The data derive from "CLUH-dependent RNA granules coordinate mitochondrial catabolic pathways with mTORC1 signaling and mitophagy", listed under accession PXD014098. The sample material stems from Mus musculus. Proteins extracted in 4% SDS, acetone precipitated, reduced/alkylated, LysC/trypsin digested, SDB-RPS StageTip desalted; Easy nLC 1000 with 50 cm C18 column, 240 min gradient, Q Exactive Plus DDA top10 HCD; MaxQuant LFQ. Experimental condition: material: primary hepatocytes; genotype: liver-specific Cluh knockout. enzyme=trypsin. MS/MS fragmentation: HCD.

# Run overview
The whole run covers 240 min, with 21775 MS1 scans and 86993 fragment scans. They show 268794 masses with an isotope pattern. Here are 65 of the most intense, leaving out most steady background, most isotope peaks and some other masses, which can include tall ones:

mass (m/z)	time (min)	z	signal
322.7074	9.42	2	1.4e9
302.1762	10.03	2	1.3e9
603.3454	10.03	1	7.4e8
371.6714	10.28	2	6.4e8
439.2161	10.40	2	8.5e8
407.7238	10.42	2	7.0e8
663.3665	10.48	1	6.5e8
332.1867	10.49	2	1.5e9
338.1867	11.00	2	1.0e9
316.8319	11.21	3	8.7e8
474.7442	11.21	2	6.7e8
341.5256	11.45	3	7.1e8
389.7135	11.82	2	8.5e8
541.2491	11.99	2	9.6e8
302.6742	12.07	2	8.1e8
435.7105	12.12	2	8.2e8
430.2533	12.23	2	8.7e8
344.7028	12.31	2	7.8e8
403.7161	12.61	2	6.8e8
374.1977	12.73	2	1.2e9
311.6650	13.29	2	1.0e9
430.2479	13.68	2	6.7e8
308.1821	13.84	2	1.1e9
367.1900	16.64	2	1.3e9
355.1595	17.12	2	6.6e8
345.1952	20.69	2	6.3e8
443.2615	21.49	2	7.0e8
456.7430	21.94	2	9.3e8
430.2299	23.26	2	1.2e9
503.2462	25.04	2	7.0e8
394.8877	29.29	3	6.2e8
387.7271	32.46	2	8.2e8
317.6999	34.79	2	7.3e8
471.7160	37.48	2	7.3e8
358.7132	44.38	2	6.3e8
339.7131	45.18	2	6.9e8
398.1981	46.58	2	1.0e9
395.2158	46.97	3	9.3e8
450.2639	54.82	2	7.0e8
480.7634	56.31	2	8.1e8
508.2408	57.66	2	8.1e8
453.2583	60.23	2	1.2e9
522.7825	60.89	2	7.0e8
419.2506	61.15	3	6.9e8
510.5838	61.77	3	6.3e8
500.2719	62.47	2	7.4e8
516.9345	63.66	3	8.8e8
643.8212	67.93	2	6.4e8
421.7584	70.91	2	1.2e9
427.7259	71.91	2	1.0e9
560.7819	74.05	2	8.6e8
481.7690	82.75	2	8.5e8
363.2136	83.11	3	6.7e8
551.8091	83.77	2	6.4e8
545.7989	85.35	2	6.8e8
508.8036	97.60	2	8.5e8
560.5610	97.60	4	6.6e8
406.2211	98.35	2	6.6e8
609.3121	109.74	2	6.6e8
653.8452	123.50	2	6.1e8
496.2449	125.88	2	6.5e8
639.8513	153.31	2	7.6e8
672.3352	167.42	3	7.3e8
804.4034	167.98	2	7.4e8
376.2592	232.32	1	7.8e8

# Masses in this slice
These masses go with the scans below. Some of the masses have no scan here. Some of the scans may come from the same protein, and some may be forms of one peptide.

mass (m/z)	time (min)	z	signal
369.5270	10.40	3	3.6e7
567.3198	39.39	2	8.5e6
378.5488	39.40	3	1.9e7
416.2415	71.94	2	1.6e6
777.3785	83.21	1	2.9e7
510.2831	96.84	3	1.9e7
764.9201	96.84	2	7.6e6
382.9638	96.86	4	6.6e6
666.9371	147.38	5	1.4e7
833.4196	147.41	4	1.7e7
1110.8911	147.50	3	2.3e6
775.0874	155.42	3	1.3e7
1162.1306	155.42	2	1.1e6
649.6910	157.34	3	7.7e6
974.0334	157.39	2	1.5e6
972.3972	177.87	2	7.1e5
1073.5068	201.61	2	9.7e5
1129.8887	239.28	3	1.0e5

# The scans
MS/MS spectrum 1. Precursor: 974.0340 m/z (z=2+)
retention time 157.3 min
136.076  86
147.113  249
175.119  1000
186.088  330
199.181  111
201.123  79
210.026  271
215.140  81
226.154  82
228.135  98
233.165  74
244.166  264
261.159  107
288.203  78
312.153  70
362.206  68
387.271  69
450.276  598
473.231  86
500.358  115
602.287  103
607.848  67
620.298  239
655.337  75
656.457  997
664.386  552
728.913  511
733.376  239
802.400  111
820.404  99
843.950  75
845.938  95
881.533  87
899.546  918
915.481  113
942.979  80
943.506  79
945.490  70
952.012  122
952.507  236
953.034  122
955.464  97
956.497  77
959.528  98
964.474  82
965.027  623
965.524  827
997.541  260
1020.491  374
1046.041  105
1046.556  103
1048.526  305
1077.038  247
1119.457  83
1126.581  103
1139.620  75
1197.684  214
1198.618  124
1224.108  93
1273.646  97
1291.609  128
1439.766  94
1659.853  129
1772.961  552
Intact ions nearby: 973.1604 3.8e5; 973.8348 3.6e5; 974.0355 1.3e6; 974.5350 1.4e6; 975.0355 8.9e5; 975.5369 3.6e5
Marked peaks:
| m/z | ion |
|---|---|
| 175.119 | y1 |
| 288.203 | y2 |
| 387.271 | y3 |
| 500.358 | y4 |
| 656.457 | y5 |
| 899.546 | y7 |
| 607.848 | y10++ |
| 664.386 | y11++ |
| 728.913 | y12++ |
| 843.950 | y14++ |
| 261.159 | b2 |
| 362.206 | b3 |
| 620.298 | b5 |
| 733.376 | b6 |
| 820.404 | b7 |
| 1048.526 | b9 |
| 1291.609 | b11 |
| 1659.853 | b14 |
| 1772.961 | b15 |
| 881.533 | y7-H2O |
| 997.541 | y8-NH3 |
| 1439.766 | y12-NH3 |
| 473.231 | b4-H2O |
| 602.287 | b5-H2O |
| 802.400 | b7-H2O |
| 915.481 | b8-H2O |
| 233.165 | a2 |
| 965.027 | precursor-H2O++ |
| 965.524 | precursor-NH3++ |
| 201.123 | internal LS |
| 215.140 | internal LT |
Peptide: FLTEELSLDQDRIVIR (99%)

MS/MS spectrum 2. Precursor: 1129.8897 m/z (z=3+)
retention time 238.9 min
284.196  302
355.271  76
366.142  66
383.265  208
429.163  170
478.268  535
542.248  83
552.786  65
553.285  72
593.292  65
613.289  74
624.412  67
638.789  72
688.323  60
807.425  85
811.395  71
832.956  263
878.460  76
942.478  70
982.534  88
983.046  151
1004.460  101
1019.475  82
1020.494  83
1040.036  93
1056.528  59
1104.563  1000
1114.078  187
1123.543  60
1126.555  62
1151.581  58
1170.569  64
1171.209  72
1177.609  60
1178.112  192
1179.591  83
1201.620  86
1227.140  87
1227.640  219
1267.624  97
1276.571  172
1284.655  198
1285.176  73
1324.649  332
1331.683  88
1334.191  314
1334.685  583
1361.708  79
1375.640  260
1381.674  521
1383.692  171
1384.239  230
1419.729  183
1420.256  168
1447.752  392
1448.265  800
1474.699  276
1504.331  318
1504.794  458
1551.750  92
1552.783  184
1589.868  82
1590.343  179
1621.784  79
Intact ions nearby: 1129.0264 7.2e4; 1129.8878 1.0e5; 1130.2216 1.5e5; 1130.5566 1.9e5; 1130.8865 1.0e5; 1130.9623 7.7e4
Marked peaks: no assignments
Peptide: unknown
Part of the spectrum fits: GYSFGHPSSVAGEVVFNTGLGGYPEALTDPAYK/3 at m/z 1129.89, with y4 478.268, y5 593.292, y7 807.425, y8 878.460, y10 1104.563, y11 1267.624, y12 1324.649, b15 1474.699

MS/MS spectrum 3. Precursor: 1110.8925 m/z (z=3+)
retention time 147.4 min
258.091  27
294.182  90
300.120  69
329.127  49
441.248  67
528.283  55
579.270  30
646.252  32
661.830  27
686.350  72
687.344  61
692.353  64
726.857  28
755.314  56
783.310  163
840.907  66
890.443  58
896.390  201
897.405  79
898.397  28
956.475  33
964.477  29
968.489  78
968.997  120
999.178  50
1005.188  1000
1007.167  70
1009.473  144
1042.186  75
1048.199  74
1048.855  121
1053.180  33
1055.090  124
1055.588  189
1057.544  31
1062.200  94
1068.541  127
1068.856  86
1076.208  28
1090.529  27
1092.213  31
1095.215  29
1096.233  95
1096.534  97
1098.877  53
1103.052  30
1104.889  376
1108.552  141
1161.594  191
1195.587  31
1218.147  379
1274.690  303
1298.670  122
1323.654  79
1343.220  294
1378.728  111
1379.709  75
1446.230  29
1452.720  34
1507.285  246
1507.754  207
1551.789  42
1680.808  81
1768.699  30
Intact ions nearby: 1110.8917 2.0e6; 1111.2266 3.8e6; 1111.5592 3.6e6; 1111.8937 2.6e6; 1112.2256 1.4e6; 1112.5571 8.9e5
Marked peaks:
| m/z | ion |
|---|---|
| 294.182 | y2 |
| 441.248 | y3 |
| 528.283 | y4 |
| 686.350 | y6 |
| 661.830 | y11++ |
| 1680.808 | y15 |
| 840.907 | y15++ |
| 890.443 | y16++ |
| 968.489 | y18++ |
| 1068.541 | y20++ |
| 1161.594 | y22++ |
| 1218.147 | y23++ |
| 1274.690 | y24++ |
| 1343.220 | y25++ |
| 1378.728 | y26++ |
| 1507.285 | y28++ |
| 1005.188 | y28+++ |
| 1048.199 | y29+++ |
| 646.252 | b6 |
| 783.310 | b7 |
| 896.390 | b8 |
| 1009.473 | b9 |
| 1108.552 | b10 |
| 1195.587 | b11 |
| 1452.720 | b14 |
| 726.857 | b14++ |
| 1551.789 | b15 |
| 1103.052 | y21-H2O++ |
| 300.120 | b3-H2O |
| 1090.529 | b10-H2O |
| 755.314 | a7 |
| 1104.889 | precursor-H2O+++ |
| 258.091 | internal PC(cam) |
| 329.127 | internal PC(cam)A |
| 579.270 | internal PC(cam)AHL |
| 692.353 | internal PC(cam)AHLL |
| 968.997 | y18++ 13C |
Peptide: STEPC(cam)AHLLVSSIGVVGTAEQNRTHSASFFK (99%)

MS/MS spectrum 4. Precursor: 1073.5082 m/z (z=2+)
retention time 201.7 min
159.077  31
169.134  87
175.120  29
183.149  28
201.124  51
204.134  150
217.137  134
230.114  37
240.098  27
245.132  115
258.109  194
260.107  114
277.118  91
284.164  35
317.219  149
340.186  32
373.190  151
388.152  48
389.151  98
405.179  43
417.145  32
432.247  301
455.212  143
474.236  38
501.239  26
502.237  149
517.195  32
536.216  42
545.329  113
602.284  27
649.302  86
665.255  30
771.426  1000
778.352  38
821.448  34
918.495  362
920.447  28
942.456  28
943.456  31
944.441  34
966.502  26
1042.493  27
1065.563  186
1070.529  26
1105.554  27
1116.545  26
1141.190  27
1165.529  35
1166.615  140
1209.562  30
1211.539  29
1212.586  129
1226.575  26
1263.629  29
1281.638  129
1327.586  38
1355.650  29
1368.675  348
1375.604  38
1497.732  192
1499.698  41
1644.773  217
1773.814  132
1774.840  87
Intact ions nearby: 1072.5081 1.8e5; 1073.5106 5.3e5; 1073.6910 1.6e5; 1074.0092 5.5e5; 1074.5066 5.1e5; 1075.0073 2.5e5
Marked peaks:
| m/z | ion |
|---|---|
| 204.134 | y2 |
| 317.219 | y3 |
| 432.247 | y4 |
| 545.329 | y5 |
| 771.426 | y7 |
| 918.495 | y8 |
| 1065.563 | y9 |
| 1166.615 | y10 |
| 1281.638 | y11 |
| 1368.675 | y12 |
| 1497.732 | y13 |
| 1644.773 | y14 |
| 1773.814 | y15 |
| 245.132 | b2 |
| 373.190 | b3 |
| 502.237 | b4 |
| 649.302 | b5 |
| 778.352 | b6 |
| 1375.604 | b11 |
| 1263.629 | y11-H2O |
| 942.456 | y16-H2O++ |
| 217.137 | a2 |
| 474.236 | a4 |
| 230.114 | internal QE-CO |
| 240.098 | internal QE-H2O |
| 258.109 | internal QE |
| 260.107 | internal MQ |
| 277.118 | internal EF |
| 340.186 | internal PEI |
| 389.151 | internal MQE |
| 405.179 | internal QEF |
| 455.212 | internal PEID |
| 536.216 | internal MQEF |
Peptide: IMQEFESDTFFPEIDLGK (99%)

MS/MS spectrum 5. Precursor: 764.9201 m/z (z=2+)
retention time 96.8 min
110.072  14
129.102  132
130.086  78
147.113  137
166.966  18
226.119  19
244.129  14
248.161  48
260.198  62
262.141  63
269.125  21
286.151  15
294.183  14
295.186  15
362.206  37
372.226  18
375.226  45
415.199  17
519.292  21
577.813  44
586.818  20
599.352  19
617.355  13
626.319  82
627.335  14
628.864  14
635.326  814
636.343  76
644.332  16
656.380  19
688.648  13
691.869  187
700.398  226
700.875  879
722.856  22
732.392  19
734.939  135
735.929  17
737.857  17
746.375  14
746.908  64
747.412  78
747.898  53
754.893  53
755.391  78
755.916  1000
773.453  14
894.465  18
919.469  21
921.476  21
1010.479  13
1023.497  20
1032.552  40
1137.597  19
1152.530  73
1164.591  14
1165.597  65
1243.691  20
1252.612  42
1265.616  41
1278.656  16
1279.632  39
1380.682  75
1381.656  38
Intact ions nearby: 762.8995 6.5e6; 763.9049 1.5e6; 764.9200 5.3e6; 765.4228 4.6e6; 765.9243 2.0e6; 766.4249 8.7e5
Marked peaks:
| m/z | ion |
|---|---|
| 147.113 | y1 |
| 260.198 | y2 |
| 375.226 | y3 |
| 617.355 | y5 |
| 773.453 | y6 |
| 1243.691 | y10 |
| 700.398 | y11++ |
| 286.151 | b2 |
| 577.813 | b9++ |
| 635.326 | b10++ |
| 691.869 | b11++ |
| 129.102 | y1-H2O |
| 130.086 | y1-NH3 |
| 269.125 | b2-NH3 |
| 1137.597 | b9-NH3 |
| 1252.612 | b10-NH3 |
| 626.319 | b10-H2O++ |
| 755.916 | precursor-H2O++ |
Peptide: ERELVERLEDLK (99%)

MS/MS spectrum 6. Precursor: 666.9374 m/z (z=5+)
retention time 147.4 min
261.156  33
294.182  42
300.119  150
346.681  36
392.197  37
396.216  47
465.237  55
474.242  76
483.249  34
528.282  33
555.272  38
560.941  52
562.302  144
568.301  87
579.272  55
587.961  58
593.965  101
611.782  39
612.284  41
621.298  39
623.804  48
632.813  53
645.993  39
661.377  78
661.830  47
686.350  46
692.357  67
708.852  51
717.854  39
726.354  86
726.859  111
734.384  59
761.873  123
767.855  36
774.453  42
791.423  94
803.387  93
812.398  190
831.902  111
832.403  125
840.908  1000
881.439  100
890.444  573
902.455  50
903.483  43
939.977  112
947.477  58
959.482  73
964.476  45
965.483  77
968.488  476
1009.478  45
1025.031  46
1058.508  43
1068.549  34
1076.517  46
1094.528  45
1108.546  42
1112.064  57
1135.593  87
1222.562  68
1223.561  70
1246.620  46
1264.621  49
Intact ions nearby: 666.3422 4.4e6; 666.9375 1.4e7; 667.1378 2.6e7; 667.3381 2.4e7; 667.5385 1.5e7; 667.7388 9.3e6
Same neutral mass as scan 3, at another charge and at about the same time. The peaks in common include scan 3's y2, y4, y6, y11++, y15++, y16++, y18++ and y20++.
Marked peaks:
| m/z | ion |
|---|---|
| 294.182 | y2 |
| 528.282 | y4 |
| 686.350 | y6 |
| 661.830 | y11++ |
| 726.354 | y12++ |
| 761.873 | y13++ |
| 812.398 | y14++ |
| 840.908 | y15++ |
| 560.941 | y15+++ |
| 890.444 | y16++ |
| 593.965 | y16+++ |
| 939.977 | y17++ |
| 968.488 | y18++ |
| 645.993 | y18+++ |
| 1025.031 | y19++ |
| 1068.549 | y20++ |
| 1112.064 | y21++ |
| 1009.478 | b9 |
| 1108.546 | b10 |
| 726.859 | b14++ |
| 803.387 | y14-H2O++ |
| 831.902 | y15-H2O++ |
| 832.403 | y15-NH3++ |
| 881.439 | y16-H2O++ |
| 959.482 | y18-H2O++ |
| 300.119 | b3-H2O |
| 717.854 | b14-H2O++ |
| 579.272 | internal PC(cam)AHL |
| 692.357 | internal PC(cam)AHLL |
Peptide: STEPC(cam)AHLLVSSIGVVGTAEQNRTHSASFFK (99%)
Likely co-fragmented peptide: FRSETITEEELVGLMNK/3 at m/z 666.01, with y2 261.156, y3 392.197, y5 562.302, b5 621.298, b6 734.384, y7 774.453, b8 964.476, b10 1222.562

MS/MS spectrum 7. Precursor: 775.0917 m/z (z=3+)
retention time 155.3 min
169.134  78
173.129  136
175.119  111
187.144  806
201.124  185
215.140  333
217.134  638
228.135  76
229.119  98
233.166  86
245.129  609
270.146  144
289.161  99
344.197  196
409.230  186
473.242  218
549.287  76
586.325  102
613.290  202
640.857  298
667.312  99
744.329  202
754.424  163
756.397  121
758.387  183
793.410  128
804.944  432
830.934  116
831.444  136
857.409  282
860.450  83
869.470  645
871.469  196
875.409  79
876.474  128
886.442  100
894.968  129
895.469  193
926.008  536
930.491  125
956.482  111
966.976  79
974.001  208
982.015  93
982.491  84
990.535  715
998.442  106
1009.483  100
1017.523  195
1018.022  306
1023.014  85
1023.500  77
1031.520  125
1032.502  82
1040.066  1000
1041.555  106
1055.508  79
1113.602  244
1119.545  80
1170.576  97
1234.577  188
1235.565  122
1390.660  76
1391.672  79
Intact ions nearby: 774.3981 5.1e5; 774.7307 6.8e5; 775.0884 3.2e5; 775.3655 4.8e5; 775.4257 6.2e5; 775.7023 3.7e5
Marked peaks:
| m/z | ion |
|---|---|
| 175.119 | y1 |
| 289.161 | y2 |
| 756.397 | y7 |
| 640.857 | y12++ |
| 754.424 | y14++ |
| 804.944 | y15++ |
| 926.008 | y17++ |
| 990.535 | y18++ |
| 1040.066 | y19++ |
| 1113.602 | y20++ |
| 245.129 | b2 |
| 344.197 | b3 |
| 473.242 | b4 |
| 586.325 | b5 |
| 982.015 | y18-NH3++ |
| 217.134 | a2 |
| 201.124 | internal VE-CO |
| 228.135 | internal NL |
| 229.119 | internal VE |
Peptide: PFVELETNLPASRIPAGLENR (90%)

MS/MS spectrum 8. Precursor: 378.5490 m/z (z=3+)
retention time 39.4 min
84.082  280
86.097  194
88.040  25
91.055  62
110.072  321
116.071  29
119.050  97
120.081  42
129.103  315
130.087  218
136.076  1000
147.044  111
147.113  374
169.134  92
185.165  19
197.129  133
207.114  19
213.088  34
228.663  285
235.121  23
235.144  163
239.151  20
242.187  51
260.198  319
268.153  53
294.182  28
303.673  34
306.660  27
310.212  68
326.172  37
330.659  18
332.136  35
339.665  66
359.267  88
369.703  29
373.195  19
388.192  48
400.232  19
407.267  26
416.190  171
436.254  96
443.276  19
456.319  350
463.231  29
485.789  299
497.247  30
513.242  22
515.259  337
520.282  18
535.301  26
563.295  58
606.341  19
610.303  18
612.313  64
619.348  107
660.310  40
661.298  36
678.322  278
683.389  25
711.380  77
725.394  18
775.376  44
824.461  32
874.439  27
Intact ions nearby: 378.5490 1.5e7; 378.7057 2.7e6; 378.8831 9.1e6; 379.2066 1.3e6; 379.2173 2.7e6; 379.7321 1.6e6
Marked peaks:
| m/z | ion |
|---|---|
| 147.113 | y1 |
| 260.198 | y2 |
| 359.267 | y3 |
| 456.319 | y4 |
| 228.663 | y4++ |
| 436.254 | y8++ |
| 485.789 | y9++ |
| 563.295 | b5 |
| 678.322 | b6 |
| 339.665 | b6++ |
| 775.376 | b7 |
| 388.192 | b7++ |
| 874.439 | b8 |
| 129.103 | y1-H2O |
| 130.087 | y1-NH3 |
| 242.187 | y2-H2O |
| 660.310 | b6-H2O |
| 661.298 | b6-NH3 |
| 330.659 | b6-H2O++ |
| 235.144 | a2 |
| 535.301 | a5 |
| 169.134 | internal PV-CO |
| 197.129 | internal PV |
| 213.088 | internal DP |
| 310.212 | internal PVL |
| 400.232 | internal VRGS |
| 416.190 | internal RGSD |
| 84.082 | immonium K-NH3 |
| 86.097 | immonium L/I |
| 88.040 | immonium D |
| 136.076 | immonium Y |
Peptide: YVRGSDPVLK (99%)

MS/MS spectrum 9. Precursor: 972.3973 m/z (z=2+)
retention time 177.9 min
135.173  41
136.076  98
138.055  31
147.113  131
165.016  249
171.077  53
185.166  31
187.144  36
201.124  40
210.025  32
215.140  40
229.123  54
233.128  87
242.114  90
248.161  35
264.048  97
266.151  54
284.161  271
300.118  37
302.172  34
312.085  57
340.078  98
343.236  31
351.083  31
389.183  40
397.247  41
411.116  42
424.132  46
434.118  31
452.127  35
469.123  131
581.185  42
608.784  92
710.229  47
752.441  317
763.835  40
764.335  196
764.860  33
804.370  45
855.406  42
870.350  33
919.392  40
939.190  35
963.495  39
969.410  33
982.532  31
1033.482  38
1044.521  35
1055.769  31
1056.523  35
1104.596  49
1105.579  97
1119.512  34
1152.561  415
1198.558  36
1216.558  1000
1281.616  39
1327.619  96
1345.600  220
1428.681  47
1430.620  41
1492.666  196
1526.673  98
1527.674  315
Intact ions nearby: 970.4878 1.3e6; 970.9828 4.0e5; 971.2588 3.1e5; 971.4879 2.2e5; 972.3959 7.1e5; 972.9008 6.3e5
Marked peaks: no assignments
Peptide: none found

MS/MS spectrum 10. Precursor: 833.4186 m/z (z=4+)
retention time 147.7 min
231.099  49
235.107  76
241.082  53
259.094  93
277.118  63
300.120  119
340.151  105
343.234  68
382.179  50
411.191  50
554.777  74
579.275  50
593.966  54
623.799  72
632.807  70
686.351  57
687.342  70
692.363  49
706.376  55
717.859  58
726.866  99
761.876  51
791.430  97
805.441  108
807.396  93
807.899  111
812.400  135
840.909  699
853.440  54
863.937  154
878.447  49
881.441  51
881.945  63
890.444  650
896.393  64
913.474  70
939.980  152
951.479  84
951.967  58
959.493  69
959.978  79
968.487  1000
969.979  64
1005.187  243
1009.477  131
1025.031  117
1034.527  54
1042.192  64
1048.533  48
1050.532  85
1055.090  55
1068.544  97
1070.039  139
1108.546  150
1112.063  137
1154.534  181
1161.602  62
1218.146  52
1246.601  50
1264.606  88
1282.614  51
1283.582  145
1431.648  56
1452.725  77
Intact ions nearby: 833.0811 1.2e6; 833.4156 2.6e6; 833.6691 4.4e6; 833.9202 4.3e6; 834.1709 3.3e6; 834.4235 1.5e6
The same neutral mass as scan 6, in a different charge state and at about the same time. The peaks in common include scan 6's y15++, y16++, y16+++, y17++, y18++, y19++, y20++ and y21++.
Marked peaks:
| m/z | ion |
|---|---|
| 686.351 | y6 |
| 761.876 | y13++ |
| 812.400 | y14++ |
| 840.909 | y15++ |
| 890.444 | y16++ |
| 593.966 | y16+++ |
| 939.980 | y17++ |
| 968.487 | y18++ |
| 1025.031 | y19++ |
| 1068.544 | y20++ |
| 1112.063 | y21++ |
| 1161.602 | y22++ |
| 1218.146 | y23++ |
| 1005.187 | y28+++ |
| 896.393 | b8 |
| 1009.477 | b9 |
| 1108.546 | b10 |
| 554.777 | b10++ |
| 1282.614 | b12 |
| 1452.725 | b14 |
| 726.866 | b14++ |
| 881.441 | y16-H2O++ |
| 959.493 | y18-H2O++ |
| 959.978 | y18-NH3++ |
| 300.120 | b3-H2O |
| 1264.606 | b12-H2O |
| 632.807 | b12-H2O++ |
| 717.859 | b14-H2O++ |
| 231.099 | internal TE |
| 235.107 | internal SF |
| 382.179 | internal SFF |
| 579.275 | internal PC(cam)AHL |
| 881.945 | y16-H2O++ 13C |
Peptide: STEPC(cam)AHLLVSSIGVVGTAEQNRTHSASFFK (90%)

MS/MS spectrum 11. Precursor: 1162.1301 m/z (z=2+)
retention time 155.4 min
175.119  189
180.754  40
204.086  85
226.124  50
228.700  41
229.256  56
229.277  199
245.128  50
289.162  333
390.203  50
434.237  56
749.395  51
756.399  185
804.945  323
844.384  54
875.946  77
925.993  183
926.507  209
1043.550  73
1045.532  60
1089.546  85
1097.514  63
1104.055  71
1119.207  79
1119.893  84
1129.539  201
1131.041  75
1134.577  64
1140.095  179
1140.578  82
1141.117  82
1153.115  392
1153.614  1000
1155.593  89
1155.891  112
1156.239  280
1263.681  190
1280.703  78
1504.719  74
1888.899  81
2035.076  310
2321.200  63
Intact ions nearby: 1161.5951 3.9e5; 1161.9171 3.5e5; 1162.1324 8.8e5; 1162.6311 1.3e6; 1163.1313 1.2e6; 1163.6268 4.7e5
Same neutral mass as scan 7, in a different charge state and at about the same time. Recurring here: that scan's b2, y1, y2, y7, y15++ and y17++.
Marked peaks:
| m/z | ion |
|---|---|
| 175.119 | y1 |
| 289.162 | y2 |
| 756.399 | y7 |
| 1280.703 | y12 |
| 804.945 | y15++ |
| 925.993 | y17++ |
| 245.128 | b2 |
| 1043.550 | b9 |
| 1140.578 | b10 |
| 2035.076 | b19 |
| 1263.681 | y12-NH3 |
| 1153.115 | precursor-H2O++ |
| 1153.614 | precursor-NH3++ |
Peptide: PFVELETNLPASRIPAGLENR (90%)

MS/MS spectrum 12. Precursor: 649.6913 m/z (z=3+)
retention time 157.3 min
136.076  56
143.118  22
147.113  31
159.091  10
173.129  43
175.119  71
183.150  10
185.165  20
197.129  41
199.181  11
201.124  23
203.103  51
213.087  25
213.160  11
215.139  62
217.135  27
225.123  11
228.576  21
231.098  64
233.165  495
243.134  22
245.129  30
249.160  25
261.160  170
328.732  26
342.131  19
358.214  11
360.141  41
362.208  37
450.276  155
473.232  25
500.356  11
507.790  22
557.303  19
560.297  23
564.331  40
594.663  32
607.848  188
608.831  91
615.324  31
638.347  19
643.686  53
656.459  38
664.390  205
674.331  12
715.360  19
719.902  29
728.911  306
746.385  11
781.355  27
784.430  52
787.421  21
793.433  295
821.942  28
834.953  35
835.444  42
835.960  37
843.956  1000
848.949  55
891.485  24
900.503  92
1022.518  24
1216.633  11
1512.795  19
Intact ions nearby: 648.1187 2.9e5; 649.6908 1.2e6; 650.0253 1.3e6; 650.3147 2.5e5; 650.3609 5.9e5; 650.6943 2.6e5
The same neutral mass as scan 1, in a different charge state and at about the same time. Recurring here: scan 1's b3, y1, y4, y5, y10++, y11++, y12++ and y14++.
Marked peaks:
| m/z | ion |
|---|---|
| 175.119 | y1 |
| 500.356 | y4 |
| 656.459 | y5 |
| 328.732 | y5++ |
| 450.276 | y7++ |
| 507.790 | y8++ |
| 564.331 | y9++ |
| 607.848 | y10++ |
| 664.390 | y11++ |
| 728.911 | y12++ |
| 793.433 | y13++ |
| 843.956 | y14++ |
| 900.503 | y15++ |
| 261.160 | b2 |
| 362.208 | b3 |
| 719.902 | y12-H2O++ |
| 784.430 | y13-H2O++ |
| 834.953 | y14-H2O++ |
| 835.444 | y14-NH3++ |
| 891.485 | y15-H2O++ |
| 233.165 | a2 |
| 643.686 | precursor-H2O+++ |
| 173.129 | internal LS-CO |
| 185.165 | internal IV-CO |
| 197.129 | internal LT-H2O |
| 201.124 | internal LS |
| 203.103 | internal TE-CO |
| 213.087 | internal TE-H2O |
| 213.160 | internal IV |
| 215.139 | internal LT |
| 225.123 | internal EL-H2O |
| 231.098 | internal TE |
| 243.134 | internal EL |
| 342.131 | internal TEE-H2O |
| 360.141 | internal TEE |
Peptide: FLTEELSLDQDRIVIR (99%)

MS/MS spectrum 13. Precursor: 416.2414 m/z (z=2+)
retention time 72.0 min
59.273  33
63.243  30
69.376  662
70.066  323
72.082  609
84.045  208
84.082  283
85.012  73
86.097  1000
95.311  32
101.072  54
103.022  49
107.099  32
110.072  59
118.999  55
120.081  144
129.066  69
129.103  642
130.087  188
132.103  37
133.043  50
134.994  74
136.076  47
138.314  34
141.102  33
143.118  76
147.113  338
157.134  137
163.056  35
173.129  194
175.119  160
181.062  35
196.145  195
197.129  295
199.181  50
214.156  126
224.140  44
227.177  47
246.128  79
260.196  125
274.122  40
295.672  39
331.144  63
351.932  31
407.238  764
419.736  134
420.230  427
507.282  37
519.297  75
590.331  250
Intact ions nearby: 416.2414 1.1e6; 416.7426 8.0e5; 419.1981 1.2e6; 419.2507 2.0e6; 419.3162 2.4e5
Marked peaks:
| m/z | ion |
|---|---|
| 147.113 | y1 |
| 260.196 | y2 |
| 420.230 | y3 |
| 519.297 | y4 |
| 590.331 | y5 |
| 295.672 | y5++ |
| 129.103 | y1-H2O |
| 130.087 | y1-NH3 |
| 224.140 | b2-H2O |
| 101.072 | a1 |
| 214.156 | a2 |
| 407.238 | precursor-H2O++ |
| 246.128 | internal C(cam)L-CO |
| 274.122 | internal C(cam)L |
| 331.144 | internal AVC(cam) |
| 72.082 | immonium V |
| 84.045 | immonium Q-NH3 |
| 84.082 | immonium K-NH3 |
| 86.097 | immonium L/I |
| 133.043 | immonium C(cam) |
Peptide: QLAVC(cam)LK (90%)

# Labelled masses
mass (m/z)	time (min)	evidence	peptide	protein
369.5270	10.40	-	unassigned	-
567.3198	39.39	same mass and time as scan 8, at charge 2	YVRGSDPVLK	Selenof
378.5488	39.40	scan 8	YVRGSDPVLK	Selenof
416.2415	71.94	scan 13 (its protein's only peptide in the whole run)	QLAVC(cam)LK	C1galt1c1 (rests on one peptide)
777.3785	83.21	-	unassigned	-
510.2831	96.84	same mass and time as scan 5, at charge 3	ERELVERLEDLK	Mcu
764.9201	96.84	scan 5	ERELVERLEDLK	Mcu
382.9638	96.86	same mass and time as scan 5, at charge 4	ERELVERLEDLK	Mcu
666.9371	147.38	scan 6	STEPC(cam)AHLLVSSIGVVGTAEQNRTHSASFFK	Ddt
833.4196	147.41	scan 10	STEPC(cam)AHLLVSSIGVVGTAEQNRTHSASFFK	Ddt
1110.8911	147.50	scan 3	STEPC(cam)AHLLVSSIGVVGTAEQNRTHSASFFK	Ddt
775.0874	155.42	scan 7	PFVELETNLPASRIPAGLENR	Ddt
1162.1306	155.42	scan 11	PFVELETNLPASRIPAGLENR	Ddt
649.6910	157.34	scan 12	FLTEELSLDQDRIVIR	Ddt
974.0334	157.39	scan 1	FLTEELSLDQDRIVIR	Ddt
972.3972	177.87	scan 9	unassigned	-
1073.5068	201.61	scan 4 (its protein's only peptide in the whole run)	IMQEFESDTFFPEIDLGK	Dhfr (rests on one peptide)
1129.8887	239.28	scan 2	unassigned	-

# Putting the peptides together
- Scans 1, 3, 6, 7, 10, 11 and 12: 3 peptides of D-dopachrome decarboxylase (Ddt, O35215). These scans cover residues 2-22 and 53-99 of its 118 residues.